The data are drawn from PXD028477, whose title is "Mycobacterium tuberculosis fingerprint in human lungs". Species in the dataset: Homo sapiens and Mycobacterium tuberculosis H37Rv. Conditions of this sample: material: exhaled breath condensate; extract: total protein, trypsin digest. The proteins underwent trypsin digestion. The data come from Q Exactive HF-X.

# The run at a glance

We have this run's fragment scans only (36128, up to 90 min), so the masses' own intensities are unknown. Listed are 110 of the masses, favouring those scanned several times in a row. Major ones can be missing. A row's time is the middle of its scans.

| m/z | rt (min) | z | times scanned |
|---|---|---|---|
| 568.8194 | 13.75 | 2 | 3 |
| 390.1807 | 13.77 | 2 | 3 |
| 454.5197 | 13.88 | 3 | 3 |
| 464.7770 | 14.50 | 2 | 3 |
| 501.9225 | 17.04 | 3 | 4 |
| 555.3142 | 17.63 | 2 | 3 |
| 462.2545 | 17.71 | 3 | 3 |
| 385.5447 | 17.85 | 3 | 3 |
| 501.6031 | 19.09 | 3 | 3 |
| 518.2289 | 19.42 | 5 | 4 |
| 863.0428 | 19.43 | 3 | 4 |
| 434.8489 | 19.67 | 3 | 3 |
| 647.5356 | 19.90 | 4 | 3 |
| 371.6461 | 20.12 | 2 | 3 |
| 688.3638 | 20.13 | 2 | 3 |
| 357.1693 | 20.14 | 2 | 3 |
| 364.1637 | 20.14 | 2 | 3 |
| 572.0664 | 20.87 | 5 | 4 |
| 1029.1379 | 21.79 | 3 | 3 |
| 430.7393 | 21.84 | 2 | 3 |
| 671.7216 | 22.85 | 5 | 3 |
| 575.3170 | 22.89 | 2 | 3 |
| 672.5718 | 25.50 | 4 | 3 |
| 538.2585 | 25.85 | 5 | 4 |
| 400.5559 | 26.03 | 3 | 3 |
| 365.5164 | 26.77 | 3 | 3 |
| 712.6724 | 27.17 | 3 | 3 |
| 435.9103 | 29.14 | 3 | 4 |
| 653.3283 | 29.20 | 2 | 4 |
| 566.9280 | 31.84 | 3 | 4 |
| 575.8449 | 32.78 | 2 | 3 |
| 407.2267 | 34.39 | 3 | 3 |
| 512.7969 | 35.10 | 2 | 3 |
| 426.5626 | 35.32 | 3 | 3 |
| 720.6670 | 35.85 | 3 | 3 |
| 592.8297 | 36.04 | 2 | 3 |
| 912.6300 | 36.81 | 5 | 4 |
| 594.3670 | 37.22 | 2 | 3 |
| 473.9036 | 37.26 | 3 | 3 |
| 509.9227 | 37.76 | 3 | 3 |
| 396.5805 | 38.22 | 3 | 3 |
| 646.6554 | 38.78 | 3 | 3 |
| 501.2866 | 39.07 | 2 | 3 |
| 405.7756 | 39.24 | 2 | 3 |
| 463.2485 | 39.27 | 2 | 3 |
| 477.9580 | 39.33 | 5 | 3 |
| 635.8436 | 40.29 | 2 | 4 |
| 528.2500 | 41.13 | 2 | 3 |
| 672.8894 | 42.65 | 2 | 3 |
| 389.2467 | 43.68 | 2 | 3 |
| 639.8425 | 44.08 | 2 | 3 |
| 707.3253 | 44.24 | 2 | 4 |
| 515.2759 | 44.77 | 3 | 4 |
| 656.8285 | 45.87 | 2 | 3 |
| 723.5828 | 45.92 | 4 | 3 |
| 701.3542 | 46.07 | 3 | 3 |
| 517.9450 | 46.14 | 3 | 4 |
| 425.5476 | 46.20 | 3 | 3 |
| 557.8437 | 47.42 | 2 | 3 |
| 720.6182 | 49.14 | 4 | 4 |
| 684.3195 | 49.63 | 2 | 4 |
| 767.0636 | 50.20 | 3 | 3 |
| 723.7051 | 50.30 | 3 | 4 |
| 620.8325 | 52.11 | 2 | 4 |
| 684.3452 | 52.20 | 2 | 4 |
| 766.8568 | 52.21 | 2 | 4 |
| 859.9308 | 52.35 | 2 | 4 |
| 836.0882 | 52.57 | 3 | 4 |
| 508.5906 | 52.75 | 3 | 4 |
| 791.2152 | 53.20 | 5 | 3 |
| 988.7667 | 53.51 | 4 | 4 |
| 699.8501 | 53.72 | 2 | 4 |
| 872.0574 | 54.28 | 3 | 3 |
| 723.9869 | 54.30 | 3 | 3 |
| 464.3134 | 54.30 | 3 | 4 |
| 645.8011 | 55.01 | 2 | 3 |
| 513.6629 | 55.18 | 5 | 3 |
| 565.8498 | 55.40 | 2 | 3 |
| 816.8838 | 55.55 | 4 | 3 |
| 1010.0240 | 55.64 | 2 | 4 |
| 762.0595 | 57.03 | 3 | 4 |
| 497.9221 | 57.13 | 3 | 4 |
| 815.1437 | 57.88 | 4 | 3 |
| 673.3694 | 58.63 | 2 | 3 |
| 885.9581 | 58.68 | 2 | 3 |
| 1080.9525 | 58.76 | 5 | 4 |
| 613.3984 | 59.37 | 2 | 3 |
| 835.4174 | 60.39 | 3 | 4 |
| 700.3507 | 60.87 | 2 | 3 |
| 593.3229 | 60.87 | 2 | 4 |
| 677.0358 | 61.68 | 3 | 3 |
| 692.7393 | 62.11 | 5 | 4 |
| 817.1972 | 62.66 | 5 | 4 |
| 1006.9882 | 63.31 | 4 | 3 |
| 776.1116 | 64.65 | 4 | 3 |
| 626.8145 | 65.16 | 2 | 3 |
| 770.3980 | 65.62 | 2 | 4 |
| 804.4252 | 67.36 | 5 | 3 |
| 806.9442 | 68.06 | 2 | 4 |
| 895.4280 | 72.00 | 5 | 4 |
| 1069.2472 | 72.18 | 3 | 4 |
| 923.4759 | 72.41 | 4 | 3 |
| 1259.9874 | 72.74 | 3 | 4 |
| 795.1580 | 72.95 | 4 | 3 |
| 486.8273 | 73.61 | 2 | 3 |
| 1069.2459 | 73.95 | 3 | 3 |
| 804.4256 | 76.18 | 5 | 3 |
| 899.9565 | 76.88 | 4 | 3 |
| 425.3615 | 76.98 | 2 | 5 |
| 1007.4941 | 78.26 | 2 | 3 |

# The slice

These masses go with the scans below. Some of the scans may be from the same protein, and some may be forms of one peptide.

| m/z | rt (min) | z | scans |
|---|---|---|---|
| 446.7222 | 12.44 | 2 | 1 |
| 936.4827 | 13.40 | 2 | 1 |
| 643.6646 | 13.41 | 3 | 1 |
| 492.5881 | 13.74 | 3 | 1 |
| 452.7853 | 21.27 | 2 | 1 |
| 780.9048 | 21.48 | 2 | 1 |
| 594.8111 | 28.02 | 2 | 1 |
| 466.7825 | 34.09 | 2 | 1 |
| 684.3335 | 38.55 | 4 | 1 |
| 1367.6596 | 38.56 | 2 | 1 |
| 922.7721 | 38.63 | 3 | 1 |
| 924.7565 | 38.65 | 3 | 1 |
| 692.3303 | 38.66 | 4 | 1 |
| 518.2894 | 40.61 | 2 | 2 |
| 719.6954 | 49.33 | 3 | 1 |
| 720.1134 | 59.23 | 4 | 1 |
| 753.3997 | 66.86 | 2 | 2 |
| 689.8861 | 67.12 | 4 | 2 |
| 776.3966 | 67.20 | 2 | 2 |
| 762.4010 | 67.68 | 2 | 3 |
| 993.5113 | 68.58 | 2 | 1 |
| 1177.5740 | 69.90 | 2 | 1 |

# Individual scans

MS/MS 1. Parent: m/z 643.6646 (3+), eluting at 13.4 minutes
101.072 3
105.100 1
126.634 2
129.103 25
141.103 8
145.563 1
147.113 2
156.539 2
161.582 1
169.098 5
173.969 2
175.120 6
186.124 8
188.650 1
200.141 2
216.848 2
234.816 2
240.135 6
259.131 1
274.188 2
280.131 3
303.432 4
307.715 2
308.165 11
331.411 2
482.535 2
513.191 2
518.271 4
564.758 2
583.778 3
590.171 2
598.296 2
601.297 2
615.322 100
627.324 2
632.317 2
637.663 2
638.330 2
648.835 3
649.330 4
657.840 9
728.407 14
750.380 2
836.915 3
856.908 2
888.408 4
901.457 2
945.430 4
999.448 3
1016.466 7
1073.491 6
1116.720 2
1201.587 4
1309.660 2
Shortlist:
  KATEGQGSEQK[+57.0215]IPGATNR - very weak, 25%
  K[+57.0215]ATEGQGSEQKIPGATNR - very weak, 10%
Too few site-determining ions to place the modification firmly.
Fragment assignments under the best match: y(1) at 175.120, y(5) at 518.271, y(6) at 615.322, y(6) 2+ at 308.165, y(7) at 728.407, y(14) 2+ at 750.380, b(2) at 200.141, b(9) at 888.408, b(10) at 1016.466, b(11) at 1201.587, b(11) 2+ at 601.297, b(12) 2+ at 657.840, y(6)-NH3 at 598.296, y(16)-NH3 2+ at 856.908, b(10)-NH3 at 999.448, b(12)-H2O 2+ at 648.835, b(12)-NH3 2+ at 649.330, parent-H2O 3+ at 637.663, Imm-Q at 101.072

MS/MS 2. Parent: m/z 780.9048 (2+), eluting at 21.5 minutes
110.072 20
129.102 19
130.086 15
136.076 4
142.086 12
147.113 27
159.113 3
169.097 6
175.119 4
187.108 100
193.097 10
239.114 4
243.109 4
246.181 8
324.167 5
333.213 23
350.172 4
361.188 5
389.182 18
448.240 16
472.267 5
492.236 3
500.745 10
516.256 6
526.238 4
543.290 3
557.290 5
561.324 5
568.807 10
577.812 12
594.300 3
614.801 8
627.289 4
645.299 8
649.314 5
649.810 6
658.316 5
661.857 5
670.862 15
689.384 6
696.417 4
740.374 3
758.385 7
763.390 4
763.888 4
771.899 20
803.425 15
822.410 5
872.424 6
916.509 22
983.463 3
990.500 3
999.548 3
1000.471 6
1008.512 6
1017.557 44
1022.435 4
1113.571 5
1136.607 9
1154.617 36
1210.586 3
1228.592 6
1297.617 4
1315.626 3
Shortlist:
  GYK[+58.0055]HTLNQIDSVK - moderate, 75%
Fragment assignments: y(1) at 147.113, y(2) at 246.181, y(3) at 333.213, y(4) at 448.240, y(5) at 561.324, y(6) at 689.384, y(7) at 803.425, y(8) at 916.509, y(9) at 1017.557, y(10) at 1154.617, y(10) 2+ at 577.812, y(11) 2+ at 670.862, b(5) at 645.299, b(6) at 758.385, b(7) at 872.424, b(8) 2+ at 500.745, b(9) at 1113.571, b(9) 2+ at 557.290, b(10) at 1228.592, b(10) 2+ at 614.801, b(11) at 1315.626, b(11) 2+ at 658.316, y(1)-H2O at 129.102, y(1)-NH3 at 130.086, y(9)-H2O at 999.548, y(10)-H2O at 1136.607, y(10)-H2O 2+ at 568.807, y(11)-H2O 2+ at 661.857, b(3)-H2O at 389.182, b(4)-H2O at 526.238, b(5)-H2O at 627.289, b(6)-H2O at 740.374, b(8)-NH3 at 983.463, b(8)-NH3 2+ at 492.236, b(10)-H2O at 1210.586, b(11)-H2O at 1297.617, b(11)-H2O 2+ at 649.314, b(11)-NH3 2+ at 649.810, a(2) at 193.097, parent-H2O 2+ at 771.899, int. SV-CO at 159.113, int. SV-H2O at 169.097, int. SV at 187.108, int. HT at 239.114, int. NQ at 243.109, int. K[+58.0055]H at 324.167, int. YK[+58.0055] at 350.172, Imm-H at 110.072, Imm-Y at 136.076

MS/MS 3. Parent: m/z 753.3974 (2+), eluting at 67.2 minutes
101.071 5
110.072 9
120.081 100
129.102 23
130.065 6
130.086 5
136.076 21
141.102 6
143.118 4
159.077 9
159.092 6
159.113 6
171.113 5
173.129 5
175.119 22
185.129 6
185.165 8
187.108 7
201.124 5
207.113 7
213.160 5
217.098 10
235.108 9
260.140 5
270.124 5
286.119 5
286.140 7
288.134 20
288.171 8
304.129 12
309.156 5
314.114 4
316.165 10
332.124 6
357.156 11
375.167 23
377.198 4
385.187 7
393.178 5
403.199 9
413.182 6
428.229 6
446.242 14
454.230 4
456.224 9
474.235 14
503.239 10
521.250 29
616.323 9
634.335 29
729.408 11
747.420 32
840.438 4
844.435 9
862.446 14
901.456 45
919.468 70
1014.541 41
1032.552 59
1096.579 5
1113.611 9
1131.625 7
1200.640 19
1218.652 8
Shortlist:
  ASFS[-18.0106]VLGDILGSAMR - weak, 45%
  AS[-18.0106]FSVLGDILGSAMR - weak, 40%
Too few site-determining ions to place the modification firmly.
Fragment assignments under the best match: y(1) at 175.119, y(3) at 377.198, y(5) at 521.250, y(6) at 634.335, y(7) at 747.420, y(8) at 862.446, y(9) at 919.468, y(10) at 1032.552, y(11) at 1131.625, b(2) at 159.077, b(4) at 375.167, b(5) at 474.235, y(5)-H2O at 503.239, y(6)-H2O at 616.323, y(7)-H2O at 729.408, y(8)-H2O at 844.435, y(9)-H2O at 901.456, y(10)-H2O at 1014.541, y(11)-H2O at 1113.611, b(3)-H2O at 288.134, b(4)-H2O at 357.156, b(5)-H2O at 456.224, a(5) at 446.242, int. LG-CO at 143.118, int. LG at 171.113, int. VL-CO at 185.165, int. SF-CO at 207.113, int. VL at 213.160, int. FS[-18.0106] at 217.098, int. SF at 235.108, int. SFS[-18.0106]-H2O at 286.119, int. LGD at 286.140, int. SFS[-18.0106] at 304.129, int. FS[-18.0106]V at 316.165, int. SFS[-18.0106]V at 403.199, Imm-F at 120.081

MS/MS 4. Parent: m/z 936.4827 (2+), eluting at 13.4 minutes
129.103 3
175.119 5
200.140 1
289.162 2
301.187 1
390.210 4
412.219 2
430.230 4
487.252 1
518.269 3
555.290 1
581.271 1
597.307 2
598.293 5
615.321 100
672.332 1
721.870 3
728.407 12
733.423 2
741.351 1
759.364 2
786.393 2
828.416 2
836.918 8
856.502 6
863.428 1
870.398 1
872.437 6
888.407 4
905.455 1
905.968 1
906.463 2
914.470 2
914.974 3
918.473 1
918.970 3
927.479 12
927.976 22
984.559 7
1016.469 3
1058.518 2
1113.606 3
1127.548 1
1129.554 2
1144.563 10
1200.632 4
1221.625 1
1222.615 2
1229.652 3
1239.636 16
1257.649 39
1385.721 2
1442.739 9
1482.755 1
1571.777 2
Shortlist:
  KATEGQGSEQKIPGATNR - very strong, 99%
Fragment assignments: y(1) at 175.119, y(2) at 289.162, y(3) at 390.210, y(5) at 518.269, y(7) at 728.407, y(8) at 856.502, y(9) at 984.559, y(10) at 1113.606, y(11) at 1200.632, y(13) at 1385.721, y(14) at 1442.739, y(14) 2+ at 721.870, y(15) at 1571.777, y(15) 2+ at 786.393, y(16) 2+ at 836.918, y(17) 2+ at 872.437, b(2) at 200.140, b(3) at 301.187, b(4) at 430.230, b(5) at 487.252, b(7) at 672.332, b(8) at 759.364, b(9) at 888.407, b(10) at 1016.469, b(11) at 1144.563, b(12) at 1257.649, b(15) at 1482.755, y(17)-H2O 2+ at 863.428, b(4)-H2O at 412.219, b(8)-H2O at 741.351, b(9)-H2O at 870.398, b(12)-H2O at 1239.636, a(12) at 1229.652, parent-H2O 2+ at 927.479, parent-NH3 2+ at 927.976

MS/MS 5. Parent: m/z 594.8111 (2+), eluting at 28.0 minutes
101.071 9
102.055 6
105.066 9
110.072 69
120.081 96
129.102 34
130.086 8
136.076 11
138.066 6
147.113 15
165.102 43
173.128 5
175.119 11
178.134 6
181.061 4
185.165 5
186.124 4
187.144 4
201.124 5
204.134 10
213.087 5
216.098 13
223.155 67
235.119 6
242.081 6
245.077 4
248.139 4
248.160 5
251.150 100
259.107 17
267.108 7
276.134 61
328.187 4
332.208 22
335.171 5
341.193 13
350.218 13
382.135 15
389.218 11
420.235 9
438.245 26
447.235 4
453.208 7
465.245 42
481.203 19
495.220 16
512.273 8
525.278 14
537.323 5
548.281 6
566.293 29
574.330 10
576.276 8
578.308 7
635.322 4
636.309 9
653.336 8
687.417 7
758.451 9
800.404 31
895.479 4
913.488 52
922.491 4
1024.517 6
Shortlist:
  FQLFQSPHGK - very strong, 99%
Fragment assignments: y(1) at 147.113, y(2) at 204.134, y(3) at 341.193, y(4) at 438.245, y(5) at 525.278, y(6) at 653.336, y(7) at 800.404, y(8) at 913.488, b(2) at 276.134, b(3) at 389.218, y(1)-H2O at 129.102, y(1)-NH3 at 130.086, y(2)-H2O at 186.124, y(4)-H2O at 420.235, y(6)-H2O at 635.322, y(6)-NH3 at 636.309, y(8)-H2O at 895.479, y(9)-H2O 2+ at 512.273, b(2)-NH3 at 259.107, a(2) at 248.139, int. QS at 216.098, int. PH at 235.119, Imm-Q at 101.071, Imm-H at 110.072, Imm-F at 120.081

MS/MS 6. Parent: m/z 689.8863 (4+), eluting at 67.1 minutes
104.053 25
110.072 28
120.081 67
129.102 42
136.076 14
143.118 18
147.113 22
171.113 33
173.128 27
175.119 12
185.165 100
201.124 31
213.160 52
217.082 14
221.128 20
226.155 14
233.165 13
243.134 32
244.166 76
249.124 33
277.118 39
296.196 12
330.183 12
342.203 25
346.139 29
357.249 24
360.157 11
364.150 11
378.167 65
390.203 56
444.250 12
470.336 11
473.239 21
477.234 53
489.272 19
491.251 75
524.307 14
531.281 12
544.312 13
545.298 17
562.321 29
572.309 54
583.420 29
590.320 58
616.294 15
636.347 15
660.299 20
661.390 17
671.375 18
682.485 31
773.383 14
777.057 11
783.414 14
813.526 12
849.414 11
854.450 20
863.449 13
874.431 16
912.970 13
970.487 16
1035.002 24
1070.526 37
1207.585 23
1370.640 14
Shortlist:
  VAESTQVLELPFKGDDITMVLILPK - strong, 90%
Fragment assignments: y(1) at 147.113, y(2) at 244.166, y(3) at 357.249, y(4) at 470.336, y(5) at 583.420, y(6) at 682.485, y(7) at 813.526, b(2) at 171.113, b(6) at 616.294, y(1)-H2O at 129.102, y(2)-H2O at 226.155, b(17)-H2O 2+ at 912.970, a(2) at 143.118, int. VLE at 342.203, int. PFKGDD at 660.299, Imm-M at 104.053, Imm-F at 120.081
Probably co-isolated: LVDTFLEDVKNLYHSEAFSINFR, 4+, precursor 690.10. Ions: y(1) at 175.119, b(2) at 213.160, y(5) at 636.347, y(6) at 783.414, y(7) at 854.450, y(9) at 1070.526, y(10) at 1207.585

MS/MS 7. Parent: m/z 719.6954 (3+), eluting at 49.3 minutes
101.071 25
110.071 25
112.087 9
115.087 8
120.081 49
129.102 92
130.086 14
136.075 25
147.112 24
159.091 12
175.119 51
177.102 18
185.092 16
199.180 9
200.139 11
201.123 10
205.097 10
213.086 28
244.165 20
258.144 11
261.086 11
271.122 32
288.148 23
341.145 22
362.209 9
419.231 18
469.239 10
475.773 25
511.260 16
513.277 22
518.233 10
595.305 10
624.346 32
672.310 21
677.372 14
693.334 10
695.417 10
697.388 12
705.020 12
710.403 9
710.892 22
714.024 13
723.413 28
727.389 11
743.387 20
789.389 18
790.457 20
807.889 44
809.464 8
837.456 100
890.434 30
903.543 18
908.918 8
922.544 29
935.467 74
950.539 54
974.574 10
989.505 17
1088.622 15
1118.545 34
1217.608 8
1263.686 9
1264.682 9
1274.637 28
Shortlist:
  NLLSDPDQGVEVTGHFETAK - strong, 90%
Fragment assignments: y(1) at 147.112, y(5) at 595.305, y(7) at 789.389, y(8) at 890.434, y(9) at 989.505, y(10) at 1118.545, y(11) at 1217.608, y(12) at 1274.637, y(15) 2+ at 807.889, y(17) 2+ at 908.918, y(1)-H2O at 129.102, y(1)-NH3 at 130.086, y(2)-NH3 at 201.123, y(13)-NH3 2+ at 693.334, a(2) at 200.139, int. VTG at 258.144, int. PDQ at 341.145, Imm-Q at 101.071, Imm-H at 110.071, Imm-F at 120.081

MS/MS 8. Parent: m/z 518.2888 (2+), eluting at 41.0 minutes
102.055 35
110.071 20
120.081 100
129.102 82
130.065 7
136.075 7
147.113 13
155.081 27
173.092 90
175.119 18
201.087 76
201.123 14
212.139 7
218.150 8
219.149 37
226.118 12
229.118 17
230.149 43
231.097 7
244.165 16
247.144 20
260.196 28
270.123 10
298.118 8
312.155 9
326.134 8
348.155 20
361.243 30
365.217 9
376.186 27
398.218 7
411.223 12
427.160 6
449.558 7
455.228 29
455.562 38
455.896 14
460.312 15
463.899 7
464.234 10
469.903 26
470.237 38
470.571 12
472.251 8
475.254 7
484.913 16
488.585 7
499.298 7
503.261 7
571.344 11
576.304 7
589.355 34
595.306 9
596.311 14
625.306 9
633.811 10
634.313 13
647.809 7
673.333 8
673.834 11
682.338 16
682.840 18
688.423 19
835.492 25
Shortlist:
  AEFVEVTKL - very strong, 99%
Fragment assignments: y(2) at 260.196, y(3) at 361.243, y(4) at 460.312, y(5) at 589.355, y(6) at 688.423, y(7) at 835.492, b(2) at 201.087, b(3) at 348.155, y(5)-H2O at 571.344, a(2) at 173.092, int. EFV at 376.186, int. FVEV at 475.254, Imm-E at 102.055, Imm-F at 120.081

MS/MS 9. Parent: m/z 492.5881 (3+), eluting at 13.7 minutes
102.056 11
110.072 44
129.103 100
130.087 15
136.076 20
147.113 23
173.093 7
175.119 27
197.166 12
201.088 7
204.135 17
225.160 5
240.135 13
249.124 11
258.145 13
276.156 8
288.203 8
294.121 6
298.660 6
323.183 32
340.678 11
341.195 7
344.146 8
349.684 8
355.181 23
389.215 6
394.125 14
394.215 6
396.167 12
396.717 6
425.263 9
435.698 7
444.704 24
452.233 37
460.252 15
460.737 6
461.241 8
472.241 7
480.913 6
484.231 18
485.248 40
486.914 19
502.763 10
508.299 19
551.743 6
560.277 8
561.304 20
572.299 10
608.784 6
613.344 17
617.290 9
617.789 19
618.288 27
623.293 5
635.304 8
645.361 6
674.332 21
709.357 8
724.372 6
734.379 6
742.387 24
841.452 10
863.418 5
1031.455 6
Shortlist:
  KIN[+0.9840]DYVEKGSHGK - very strong, 99%
Fragment assignments: y(1) at 147.113, y(2) at 204.135, y(3) at 341.195, y(5) at 485.248, y(6) at 613.344, y(7) at 742.387, y(8) at 841.452, y(9) 2+ at 502.763, y(10) 2+ at 560.277, y(11) 2+ at 617.789, y(12) 2+ at 674.332, b(4) at 472.241, b(5) at 635.304, b(6) at 734.379, b(7) at 863.418, y(1)-H2O at 129.103, y(1)-NH3 at 130.087, y(3)-H2O at 323.183, y(6)-NH3 2+ at 298.660, y(7)-H2O at 724.372, y(11)-H2O 2+ at 608.784, b(2)-NH3 at 225.160, b(5)-H2O at 617.290, parent-NH3 3+ at 486.914, int. EK-H2O at 240.135, int. EK at 258.145, int. IN[+0.9840]D at 344.146, int. N[+0.9840]DY at 394.125, Imm-E at 102.056, Imm-H at 110.072, Imm-Y at 136.076, y(11) 2+ isotope at 618.288

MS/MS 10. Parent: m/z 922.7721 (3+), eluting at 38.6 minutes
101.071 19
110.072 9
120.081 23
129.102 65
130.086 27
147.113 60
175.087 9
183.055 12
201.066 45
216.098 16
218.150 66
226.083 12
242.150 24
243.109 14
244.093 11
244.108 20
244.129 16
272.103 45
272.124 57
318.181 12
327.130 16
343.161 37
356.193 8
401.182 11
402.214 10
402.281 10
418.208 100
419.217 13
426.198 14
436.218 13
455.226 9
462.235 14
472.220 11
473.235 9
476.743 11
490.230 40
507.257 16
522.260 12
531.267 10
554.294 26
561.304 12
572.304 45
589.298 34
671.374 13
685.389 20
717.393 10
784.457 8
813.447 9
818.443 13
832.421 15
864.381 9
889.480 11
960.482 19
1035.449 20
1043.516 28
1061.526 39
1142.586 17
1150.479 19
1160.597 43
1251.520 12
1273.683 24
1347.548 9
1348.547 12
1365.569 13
Shortlist:
  GDVAFVKDQTVIQNTDGNNNEAW[+31.9898]AK - strong, 90%
Fragment assignments: y(1) at 147.113, y(2) at 218.150, y(3) at 436.218, y(4) at 507.257, y(7) at 864.381, y(9) at 1035.449, y(10) at 1150.479, y(11) at 1251.520, y(12) at 1365.569, b(3) at 272.124, b(4) at 343.161, b(5) at 490.230, b(6) at 589.298, b(7) at 717.393, b(8) at 832.421, b(9) at 960.482, b(10) at 1061.526, b(10) 2+ at 531.267, b(11) at 1160.597, b(12) at 1273.683, y(1)-H2O at 129.102, y(1)-NH3 at 130.086, y(3)-H2O at 418.208, y(12)-H2O at 1347.548, y(12)-NH3 at 1348.547, b(5)-H2O at 472.220, b(10)-H2O at 1043.516, b(10)-H2O 2+ at 522.260, b(11)-H2O at 1142.586, a(3) at 244.129, a(5) at 462.235, a(6) at 561.304, int. NT at 216.098, int. IQ at 242.150, int. QN at 243.109, int. DQ at 244.093, int. VAF at 318.181, int. IQN at 356.193, int. KDQT at 473.235, Imm-Q at 101.071, Imm-F at 120.081

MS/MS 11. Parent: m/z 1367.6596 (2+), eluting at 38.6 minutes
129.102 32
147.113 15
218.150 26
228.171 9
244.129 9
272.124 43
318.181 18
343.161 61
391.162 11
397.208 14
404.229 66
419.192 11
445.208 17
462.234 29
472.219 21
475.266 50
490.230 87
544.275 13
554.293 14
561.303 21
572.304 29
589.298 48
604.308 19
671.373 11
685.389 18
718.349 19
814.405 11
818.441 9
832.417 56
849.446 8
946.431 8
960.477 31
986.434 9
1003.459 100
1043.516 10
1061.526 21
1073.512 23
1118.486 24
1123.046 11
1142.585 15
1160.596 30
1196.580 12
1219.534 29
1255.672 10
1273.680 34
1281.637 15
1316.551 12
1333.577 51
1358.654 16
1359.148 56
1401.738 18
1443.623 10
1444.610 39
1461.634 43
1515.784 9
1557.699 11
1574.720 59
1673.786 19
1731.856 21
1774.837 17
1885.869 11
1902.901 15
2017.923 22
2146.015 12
Relative to scan 10, the neutral mass is about 31.99 Da lighter. Recurring here: that scan's b(6), b(8), b(9), b(10), b(11), b(12), y(1) and y(2). Moved by the same mass: scan 10's y(3) to 404.229, y(4) to 475.266, y(9) to 1003.459, y(10) to 1118.486, y(11) to 1219.534.
Shortlist:
  GDVAFVKDQTVIQNTDGNNNEAWAK - very strong, 99%
Fragment assignments: y(1) at 147.113, y(2) at 218.150, y(3) at 404.229, y(4) at 475.266, y(5) at 604.308, y(6) at 718.349, y(8) at 946.431, y(9) at 1003.459, y(10) at 1118.486, y(11) at 1219.534, y(12) at 1333.577, y(13) at 1461.634, y(14) at 1574.720, y(15) at 1673.786, y(16) at 1774.837, y(18) at 2017.923, y(19) at 2146.015, y(19) 2+ at 1073.512, y(20) 2+ at 1123.046, y(21) 2+ at 1196.580, y(23) 2+ at 1281.637, b(3) at 272.124, b(4) at 343.161, b(5) at 490.230, b(6) at 589.298, b(8) at 832.417, b(9) at 960.477, b(10) at 1061.526, b(11) at 1160.596, b(12) at 1273.680, b(13) at 1401.738, b(14) at 1515.784, b(16) at 1731.856, y(1)-H2O at 129.102, y(9)-NH3 at 986.434, y(12)-NH3 at 1316.551, y(13)-H2O at 1443.623, y(13)-NH3 at 1444.610, y(14)-NH3 at 1557.699, b(5)-H2O at 472.219, b(8)-H2O at 814.405, b(10)-H2O at 1043.516, b(11)-H2O at 1142.585, b(12)-H2O at 1255.672, a(3) at 244.129, a(5) at 462.234, a(6) at 561.303, parent-H2O 2+ at 1358.654, parent-NH3 2+ at 1359.148, int. VK at 228.171, int. VAF at 318.181

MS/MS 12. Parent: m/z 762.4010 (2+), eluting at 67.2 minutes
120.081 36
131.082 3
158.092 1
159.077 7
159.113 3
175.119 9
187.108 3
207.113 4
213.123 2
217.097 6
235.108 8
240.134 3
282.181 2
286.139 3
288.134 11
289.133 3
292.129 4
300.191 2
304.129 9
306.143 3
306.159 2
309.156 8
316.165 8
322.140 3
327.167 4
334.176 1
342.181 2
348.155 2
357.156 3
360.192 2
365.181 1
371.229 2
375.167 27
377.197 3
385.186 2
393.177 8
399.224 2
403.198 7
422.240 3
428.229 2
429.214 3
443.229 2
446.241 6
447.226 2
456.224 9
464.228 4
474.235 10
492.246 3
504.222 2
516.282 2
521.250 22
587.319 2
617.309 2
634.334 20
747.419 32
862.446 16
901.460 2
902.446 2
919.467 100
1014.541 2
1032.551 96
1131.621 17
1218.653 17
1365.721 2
Shortlist:
  ASFSVLGDILGSAMR - very strong, 99%
Fragment assignments: y(1) at 175.119, y(2) at 306.159, y(3) at 377.197, y(4) at 464.228, y(5) at 521.250, y(6) at 634.334, y(7) at 747.419, y(8) at 862.446, y(9) at 919.467, y(10) at 1032.551, y(11) at 1131.621, y(13) at 1365.721, b(2) at 159.077, b(3) at 306.143, b(4) at 393.177, b(5) at 492.246, y(1)-NH3 at 158.092, y(2)-NH3 at 289.133, y(5)-NH3 at 504.222, y(6)-NH3 at 617.309, y(9)-H2O at 901.460, y(9)-NH3 at 902.446, y(10)-H2O at 1014.541, b(3)-H2O at 288.134, b(4)-H2O at 375.167, b(5)-H2O at 474.235, b(6)-H2O at 587.319, a(2) at 131.082, a(4) at 365.181, int. SV-CO at 159.113, int. SV at 187.108, int. SF-CO at 207.113, int. SF-H2O at 217.097, int. SF at 235.108, int. SVL-H2O at 282.181, int. LGD at 286.139, int. SVL at 300.191, int. SFS-H2O at 304.129, int. FSV-H2O at 316.165, int. SFS at 322.140, int. FSV at 334.176, int. ILGS at 371.229, int. LGDI at 399.224, Imm-F at 120.081

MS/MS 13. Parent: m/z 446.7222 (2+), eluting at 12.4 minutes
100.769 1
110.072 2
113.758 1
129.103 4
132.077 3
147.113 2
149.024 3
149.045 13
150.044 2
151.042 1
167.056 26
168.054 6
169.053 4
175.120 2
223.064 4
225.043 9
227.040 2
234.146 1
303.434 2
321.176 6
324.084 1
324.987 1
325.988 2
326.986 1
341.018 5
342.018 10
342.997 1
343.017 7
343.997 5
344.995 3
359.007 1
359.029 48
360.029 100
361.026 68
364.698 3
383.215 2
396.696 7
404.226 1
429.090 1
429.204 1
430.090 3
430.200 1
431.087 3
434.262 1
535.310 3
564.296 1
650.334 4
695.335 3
Shortlist:
  NQDTISSK - strong, 90%
Fragment assignments: y(1) at 147.113, y(2) at 234.146, y(3) at 321.176, y(4) at 434.262, y(5) at 535.310, y(6) at 650.334, y(1)-H2O at 129.103

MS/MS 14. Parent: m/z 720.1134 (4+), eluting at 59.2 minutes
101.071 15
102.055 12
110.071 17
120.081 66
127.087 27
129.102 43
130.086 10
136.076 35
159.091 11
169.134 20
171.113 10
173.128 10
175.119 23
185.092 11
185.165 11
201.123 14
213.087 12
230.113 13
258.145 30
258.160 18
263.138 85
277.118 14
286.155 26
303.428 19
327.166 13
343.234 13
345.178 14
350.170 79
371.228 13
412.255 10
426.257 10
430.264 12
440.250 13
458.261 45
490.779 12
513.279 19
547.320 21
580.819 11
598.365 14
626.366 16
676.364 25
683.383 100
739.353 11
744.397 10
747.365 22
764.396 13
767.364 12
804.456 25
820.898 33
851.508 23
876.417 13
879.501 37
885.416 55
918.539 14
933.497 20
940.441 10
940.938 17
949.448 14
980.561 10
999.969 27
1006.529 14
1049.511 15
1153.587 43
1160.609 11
Shortlist:
  VREQLGPVTQEFW[+31.9898]DNLEKETASLR - strong, 85%
Fragment assignments: y(1) at 175.119, y(5) at 547.320, y(6) at 676.364, y(7) at 804.456, y(8) at 933.497, y(10) at 1160.609, y(10) 2+ at 580.819, y(12) 2+ at 747.365, y(13) 2+ at 820.898, y(14) 2+ at 885.416, y(15) 2+ at 949.448, y(16) 2+ at 999.969, y(17) 2+ at 1049.511, b(4) at 513.279, b(5) at 626.366, b(6) at 683.383, b(8) at 879.501, b(8) 2+ at 440.250, b(9) at 980.561, b(9) 2+ at 490.779, y(14)-H2O 2+ at 876.417, y(15)-H2O 2+ at 940.441, y(15)-NH3 2+ at 940.938, b(2)-NH3 2+ at 120.081, a(5) at 598.365, a(8) at 851.508, int. LG at 171.113, int. VT-CO at 173.128, int. VT at 201.123, int. TQ at 230.113, int. EK at 258.145, int. EF at 277.118, int. LEK at 371.228, Imm-Q at 101.071, Imm-E at 102.055, Imm-W at 159.091

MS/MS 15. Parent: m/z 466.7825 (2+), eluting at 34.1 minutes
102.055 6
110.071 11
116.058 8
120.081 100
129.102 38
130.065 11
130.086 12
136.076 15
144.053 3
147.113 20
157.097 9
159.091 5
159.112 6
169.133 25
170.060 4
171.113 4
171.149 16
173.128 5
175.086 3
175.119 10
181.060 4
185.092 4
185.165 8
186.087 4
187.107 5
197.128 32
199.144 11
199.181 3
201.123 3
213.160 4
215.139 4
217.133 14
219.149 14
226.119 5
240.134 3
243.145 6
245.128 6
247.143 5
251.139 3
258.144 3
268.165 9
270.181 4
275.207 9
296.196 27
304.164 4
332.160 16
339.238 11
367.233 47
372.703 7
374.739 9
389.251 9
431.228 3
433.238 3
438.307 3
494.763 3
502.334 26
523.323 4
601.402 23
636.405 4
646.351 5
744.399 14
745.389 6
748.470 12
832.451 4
Shortlist:
  [+27.9949]-GVFVLNKK - strong, 85%
Fragment assignments: y(1) at 147.113, y(2) at 275.207, y(3) at 389.251, y(4) at 502.334, y(5) at 601.402, y(6) at 748.470, y(6) 2+ at 374.739, b(2) at 185.092, b(3) at 332.160, b(4) at 431.228, y(1)-H2O at 129.102, y(1)-NH3 at 130.086, a(2) at 157.097, a(3) at 304.164, Imm-F at 120.081

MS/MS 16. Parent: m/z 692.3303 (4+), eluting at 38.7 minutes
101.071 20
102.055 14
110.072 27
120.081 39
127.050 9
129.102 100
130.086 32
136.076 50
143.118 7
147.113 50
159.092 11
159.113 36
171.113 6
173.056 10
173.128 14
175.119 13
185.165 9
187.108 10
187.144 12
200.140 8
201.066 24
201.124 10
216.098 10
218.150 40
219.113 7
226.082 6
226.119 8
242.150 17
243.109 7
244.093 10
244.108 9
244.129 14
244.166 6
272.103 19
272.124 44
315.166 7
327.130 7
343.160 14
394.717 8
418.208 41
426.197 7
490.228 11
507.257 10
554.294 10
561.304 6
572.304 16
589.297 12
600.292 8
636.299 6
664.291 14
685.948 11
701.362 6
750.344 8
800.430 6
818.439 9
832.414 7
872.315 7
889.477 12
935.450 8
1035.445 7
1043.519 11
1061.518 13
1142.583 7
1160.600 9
Same neutral mass as scan 10, in a different charge state and at about the same time. The peaks in common include scan 10's b(6), b(8), b(10), b(11), y(1), y(2), y(4) and y(9).
Shortlist:
  GDVAFVKDQTVIQNTDGNNNEAW[+31.9898]AK - strong, 90%
Fragment assignments: y(1) at 147.113, y(2) at 218.150, y(4) at 507.257, y(5) at 636.299, y(6) at 750.344, y(9) at 1035.445, b(2) at 173.056, b(3) at 272.124, b(4) at 343.160, b(5) at 490.228, b(6) at 589.297, b(8) at 832.414, b(10) at 1061.518, b(11) at 1160.600, b(13) 2+ at 701.362, y(1)-H2O at 129.102, y(1)-NH3 at 130.086, y(2)-H2O at 200.140, y(2)-NH3 at 201.124, y(3)-H2O at 418.208, b(10)-H2O at 1043.519, b(11)-H2O at 1142.583, a(3) at 244.129, a(4) at 315.166, a(6) at 561.304, Imm-Q at 101.071, Imm-E at 102.055, Imm-F at 120.081, Imm-W at 159.092

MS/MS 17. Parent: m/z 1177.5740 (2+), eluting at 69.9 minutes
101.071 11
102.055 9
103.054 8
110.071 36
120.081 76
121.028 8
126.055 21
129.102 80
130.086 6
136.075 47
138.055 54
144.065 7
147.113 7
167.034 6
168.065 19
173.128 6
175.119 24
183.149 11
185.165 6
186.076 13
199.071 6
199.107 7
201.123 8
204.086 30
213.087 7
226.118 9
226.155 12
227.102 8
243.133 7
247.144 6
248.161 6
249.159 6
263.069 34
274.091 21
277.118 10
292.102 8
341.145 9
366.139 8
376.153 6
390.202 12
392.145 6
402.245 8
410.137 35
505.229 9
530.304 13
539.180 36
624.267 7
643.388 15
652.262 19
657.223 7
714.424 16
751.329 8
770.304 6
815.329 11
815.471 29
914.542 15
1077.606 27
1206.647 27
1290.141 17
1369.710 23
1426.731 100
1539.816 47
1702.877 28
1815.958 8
Shortlist:
  M[+15.9949]DFELYLGYEYVTALQNLR - very strong, 99%
Fragment assignments: y(1) at 175.119, y(3) at 402.245, y(4) at 530.304, y(5) at 643.388, y(6) at 714.424, y(7) at 815.471, y(8) at 914.542, y(9) at 1077.606, y(10) at 1206.647, y(11) at 1369.710, y(12) at 1426.731, y(13) at 1539.816, y(14) at 1702.877, y(15) at 1815.958, b(2) at 263.069, b(3) at 410.137, b(4) at 539.180, b(5) at 652.262, b(6) at 815.329, b(2)-CH4SO at 199.071, b(6)-CH4SO at 751.329, a(5) at 624.267, int. VT-CO at 173.128, int. VT at 201.123, int. EL at 243.133, int. FE at 277.118, int. FEL at 390.202, int. DFE at 392.145, int. DFEL at 505.229, Imm-Q at 101.071, Imm-E at 102.055, Imm-F at 120.081, Imm-Y at 136.075

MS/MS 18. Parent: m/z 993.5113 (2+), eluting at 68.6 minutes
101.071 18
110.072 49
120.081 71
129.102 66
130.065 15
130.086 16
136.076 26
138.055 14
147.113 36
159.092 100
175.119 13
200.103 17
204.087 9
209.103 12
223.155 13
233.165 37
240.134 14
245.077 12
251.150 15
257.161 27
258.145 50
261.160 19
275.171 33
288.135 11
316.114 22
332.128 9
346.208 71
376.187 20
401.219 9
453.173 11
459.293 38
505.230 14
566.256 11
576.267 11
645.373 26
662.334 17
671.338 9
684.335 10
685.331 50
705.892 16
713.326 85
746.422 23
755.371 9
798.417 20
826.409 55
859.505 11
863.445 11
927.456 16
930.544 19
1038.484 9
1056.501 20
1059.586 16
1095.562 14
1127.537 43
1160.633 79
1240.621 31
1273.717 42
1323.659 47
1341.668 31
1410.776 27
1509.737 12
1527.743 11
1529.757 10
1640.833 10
Shortlist:
  FIDEAHITEALTWLAQK - strong, 90%
Fragment assignments: y(1) at 147.113, y(2) at 275.171, y(3) at 346.208, y(4) at 459.293, y(5) at 645.373, y(6) at 746.422, y(7) at 859.505, y(8) at 930.544, y(9) at 1059.586, y(10) at 1160.633, y(11) at 1273.717, y(12) at 1410.776, y(12) 2+ at 705.892, y(15) 2+ at 863.445, b(2) at 261.160, b(3) at 376.187, b(4) at 505.230, b(5) at 576.267, b(6) at 713.326, b(7) at 826.409, b(8) at 927.456, b(9) at 1056.501, b(10) at 1127.537, b(11) at 1240.621, b(12) at 1341.668, b(12) 2+ at 671.338, b(13) at 1527.743, b(14) at 1640.833, y(1)-H2O at 129.102, y(1)-NH3 at 130.086, y(2)-H2O at 257.161, y(2)-NH3 at 258.145, b(9)-H2O at 1038.484, b(12)-H2O at 1323.659, b(12)-H2O 2+ at 662.334, b(13)-H2O at 1509.737, b(13)-H2O 2+ at 755.371, a(2) at 233.165, a(6) at 685.331, a(7) at 798.417, int. AQ at 200.103, int. AH at 209.103, int. HI-CO at 223.155, int. DE at 245.077, int. HI at 251.150, int. TW at 288.135, int. DEA at 316.114, int. LTW at 401.219, int. DEAH at 453.173, Imm-Q at 101.071, Imm-H at 110.072, Imm-F at 120.081, Imm-W at 159.092

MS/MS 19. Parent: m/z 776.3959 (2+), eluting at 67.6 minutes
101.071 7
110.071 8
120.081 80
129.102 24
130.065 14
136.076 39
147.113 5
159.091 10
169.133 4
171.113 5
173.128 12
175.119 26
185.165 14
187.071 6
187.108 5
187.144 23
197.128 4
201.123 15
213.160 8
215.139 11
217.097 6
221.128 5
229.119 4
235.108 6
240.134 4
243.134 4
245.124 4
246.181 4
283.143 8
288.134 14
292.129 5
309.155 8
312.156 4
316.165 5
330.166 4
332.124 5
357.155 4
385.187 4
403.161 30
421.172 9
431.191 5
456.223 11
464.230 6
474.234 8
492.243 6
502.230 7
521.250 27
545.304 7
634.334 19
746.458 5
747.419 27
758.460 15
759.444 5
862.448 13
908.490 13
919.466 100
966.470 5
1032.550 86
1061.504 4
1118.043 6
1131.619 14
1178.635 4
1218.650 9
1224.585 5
Compared with scan 12, this peptide measures about 27.99 Da heavier. Shared peaks include that scan's y(4), y(5), y(6), y(7), y(8), y(9), y(10) and y(11). Shifted by that mass: that scan's b(2) to 187.071, b(4) to 421.172.
Shortlist:
  [+27.9949]-ASFSVLGDILGSAMR - moderate, 65%
  AS[+27.9949]FSVLGDILGSAMR - very weak, 15%
  ASFS[+27.9949]VLGDILGSAMR - very weak, 5%
Too few site-determining ions to place the modification firmly.
Fragment assignments under the best match: y(1) at 175.119, y(4) at 464.230, y(5) at 521.250, y(6) at 634.334, y(7) at 747.419, y(8) at 862.448, y(9) at 919.466, y(10) at 1032.550, y(11) at 1131.619, y(12) at 1218.650, b(2) at 187.071, b(4) at 421.172, b(4)-H2O at 403.161, b(5)-H2O at 502.230, int. LG at 171.113, int. VL-CO at 185.165, int. SV at 187.108, int. DI-CO at 201.123, int. VL at 213.160, int. SF-H2O at 217.097, int. DI at 229.119, int. SF at 235.108, Imm-F at 120.081

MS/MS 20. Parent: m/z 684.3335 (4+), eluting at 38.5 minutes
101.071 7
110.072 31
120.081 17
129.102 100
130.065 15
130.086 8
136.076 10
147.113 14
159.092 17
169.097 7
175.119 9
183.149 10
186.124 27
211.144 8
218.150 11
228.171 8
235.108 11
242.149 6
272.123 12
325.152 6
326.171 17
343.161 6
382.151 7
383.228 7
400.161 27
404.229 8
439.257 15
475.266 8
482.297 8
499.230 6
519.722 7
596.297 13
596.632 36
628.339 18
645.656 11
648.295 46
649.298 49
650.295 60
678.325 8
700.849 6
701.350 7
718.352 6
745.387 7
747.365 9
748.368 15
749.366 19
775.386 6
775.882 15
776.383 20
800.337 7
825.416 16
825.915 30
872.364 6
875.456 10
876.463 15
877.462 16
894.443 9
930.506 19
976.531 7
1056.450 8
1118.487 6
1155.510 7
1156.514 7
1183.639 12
Same neutral mass as scan 11, in a different charge state and at about the same time. Shared peaks include that scan's b(3), b(4), y(1), y(2), y(3), y(4), y(6) and y(10).
Shortlist:
  GDVAFVKDQTVIQNTDGNNNEAWAK - strong, 90%
Fragment assignments: y(1) at 147.113, y(2) at 218.150, y(3) at 404.229, y(4) at 475.266, y(6) at 718.352, y(10) at 1118.487, b(3) at 272.123, b(4) at 343.161, y(1)-H2O at 129.102, y(1)-NH3 at 130.086, b(4)-H2O at 325.152, b(12)-H2O 2+ at 628.339, Imm-Q at 101.071, Imm-F at 120.081, Imm-W at 159.092
Probably co-isolated: DFHVDEQTTVKVPMMNR, 3+, precursor 682.99. Ions: y(1) at 175.119, b(3) at 400.161, b(4) at 499.230, y(5) at 648.295, y(6) at 747.365, y(7) at 875.456

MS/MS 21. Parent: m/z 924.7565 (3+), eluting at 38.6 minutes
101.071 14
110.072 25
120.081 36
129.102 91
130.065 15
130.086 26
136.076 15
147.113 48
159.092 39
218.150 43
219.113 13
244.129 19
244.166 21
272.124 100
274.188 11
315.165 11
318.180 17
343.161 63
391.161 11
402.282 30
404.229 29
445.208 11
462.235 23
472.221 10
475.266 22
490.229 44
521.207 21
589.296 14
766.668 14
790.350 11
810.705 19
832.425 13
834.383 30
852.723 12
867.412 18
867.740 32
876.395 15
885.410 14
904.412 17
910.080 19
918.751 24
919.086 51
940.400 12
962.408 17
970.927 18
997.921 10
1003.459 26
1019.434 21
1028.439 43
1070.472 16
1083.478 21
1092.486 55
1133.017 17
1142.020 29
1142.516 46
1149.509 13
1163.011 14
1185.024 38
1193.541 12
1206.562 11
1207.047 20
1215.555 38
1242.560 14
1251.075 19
Against scan 20, the neutral mass is about 37.94 Da heavier. Recurring here: that scan's b(3), b(4), y(1), y(2), y(3) and y(4).
Shortlist:
  GDVAFVKDQTVIQNTDGNNNEAWAK with a calcium ion in place of two protons (+37.947 Da); the site is not settled - strong, 90%
Fragment assignments: y(1) at 147.113, y(2) at 218.150, y(3) at 404.229, y(4) at 475.266, y(9) at 1003.459, y(18) 2+ at 1028.439, y(19) 2+ at 1092.486, y(20) 2+ at 1142.020, y(21) 2+ at 1215.555, y(22) 2+ at 1251.075, y(22) 3+ at 834.383, y(23) 3+ at 867.412, b(3) at 272.124, b(4) at 343.161, b(5) at 490.229, b(6) at 589.296, b(8) at 832.425, b(16) 2+ at 885.410, b(21) 2+ at 1149.509, b(22) 2+ at 1185.024, y(1)-H2O at 129.102, y(1)-NH3 at 130.086, y(19)-H2O 2+ at 1083.478, y(20)-H2O 2+ at 1133.017, y(21)-NH3 2+ at 1207.047, y(22)-NH3 2+ at 1242.560, b(5)-H2O at 472.221, b(16)-H2O 2+ at 876.395, a(3) at 244.129, a(4) at 315.165, a(5) at 462.235, parent-H2O 3+ at 918.751, parent-NH3 3+ at 919.086, int. AF at 219.113, int. VAF at 318.180, Imm-Q at 101.071, Imm-F at 120.081, Imm-W at 159.092, y(23) 3+ isotope at 867.740, y(20) 2+ isotope at 1142.516

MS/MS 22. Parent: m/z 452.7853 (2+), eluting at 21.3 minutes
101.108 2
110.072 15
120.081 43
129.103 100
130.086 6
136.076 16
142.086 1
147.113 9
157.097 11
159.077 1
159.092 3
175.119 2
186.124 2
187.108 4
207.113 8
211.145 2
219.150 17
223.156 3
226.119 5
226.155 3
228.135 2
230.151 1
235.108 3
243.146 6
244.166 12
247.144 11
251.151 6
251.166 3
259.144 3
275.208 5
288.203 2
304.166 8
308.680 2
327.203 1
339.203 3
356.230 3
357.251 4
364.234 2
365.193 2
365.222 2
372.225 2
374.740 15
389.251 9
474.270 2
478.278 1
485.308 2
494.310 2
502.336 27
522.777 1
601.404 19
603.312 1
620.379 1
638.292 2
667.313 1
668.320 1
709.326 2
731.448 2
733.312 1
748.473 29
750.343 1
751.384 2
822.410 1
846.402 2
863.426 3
Compared with scan 15, the neutral mass is about 27.99 Da lighter. The peaks in common include that scan's y(1), y(2), y(3), y(4), y(5), y(6) and y(6) 2+. Shifted by that mass: that scan's b(2) to 157.097, b(3) to 304.166.
Shortlist:
  GVFVLNKK - very strong, 99%
Fragment assignments: y(1) at 147.113, y(2) at 275.208, y(3) at 389.251, y(4) at 502.336, y(5) at 601.404, y(6) at 748.473, y(6) 2+ at 374.740, b(2) at 157.097, b(3) at 304.166, y(1)-NH3 at 130.086, y(3)-NH3 at 372.225, y(4)-NH3 at 485.308, y(6)-NH3 at 731.448, a(2) at 129.103, int. VF-CO at 219.150, int. LN at 228.135, int. NK at 243.146, int. VF at 247.144, int. VLN at 327.203, int. LNK at 356.230, int. FVLN at 474.270, Imm-K at 101.108, Imm-F at 120.081

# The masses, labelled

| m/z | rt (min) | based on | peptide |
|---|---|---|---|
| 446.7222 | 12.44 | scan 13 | NQDTISSK |
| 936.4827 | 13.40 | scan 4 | KATEGQGSEQKIPGATNR |
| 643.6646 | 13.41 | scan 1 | KATEGQGSEQK[+57.0215]IPGATNR (only a guess) |
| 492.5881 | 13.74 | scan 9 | KIN[+0.9840]DYVEKGSHGK |
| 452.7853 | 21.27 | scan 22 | GVFVLNKK |
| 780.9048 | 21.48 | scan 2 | GYK[+58.0055]HTLNQIDSVK (uncertain) |
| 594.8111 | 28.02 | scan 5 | FQLFQSPHGK |
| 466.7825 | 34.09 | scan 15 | [+27.9949]-GVFVLNKK |
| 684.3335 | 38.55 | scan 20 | GDVAFVKDQTVIQNTDGNNNEAWAK |
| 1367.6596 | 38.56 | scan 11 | GDVAFVKDQTVIQNTDGNNNEAWAK |
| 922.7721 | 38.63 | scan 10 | GDVAFVKDQTVIQNTDGNNNEAW[+31.9898]AK |
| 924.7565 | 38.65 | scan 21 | GDVAFVKDQTVIQNTDGNNNEAWAK, carrying a calcium ion in place of two protons (+37.947 Da) at an undetermined site |
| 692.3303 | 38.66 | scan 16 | GDVAFVKDQTVIQNTDGNNNEAW[+31.9898]AK |
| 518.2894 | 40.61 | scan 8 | AEFVEVTKL |
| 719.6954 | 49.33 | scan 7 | NLLSDPDQGVEVTGHFETAK |
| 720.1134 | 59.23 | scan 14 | VREQLGPVTQEFW[+31.9898]DNLEKETASLR |
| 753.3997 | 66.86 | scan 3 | ASFS[-18.0106]VLGDILGSAMR (site uncertain) |
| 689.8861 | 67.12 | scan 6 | VAESTQVLELPFKGDDITMVLILPK |
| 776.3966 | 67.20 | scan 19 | [+27.9949]-ASFSVLGDILGSAMR (site uncertain) |
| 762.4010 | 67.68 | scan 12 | ASFSVLGDILGSAMR |
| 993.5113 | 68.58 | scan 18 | FIDEAHITEALTWLAQK |
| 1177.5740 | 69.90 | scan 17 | M[+15.9949]DFELYLGYEYVTALQNLR |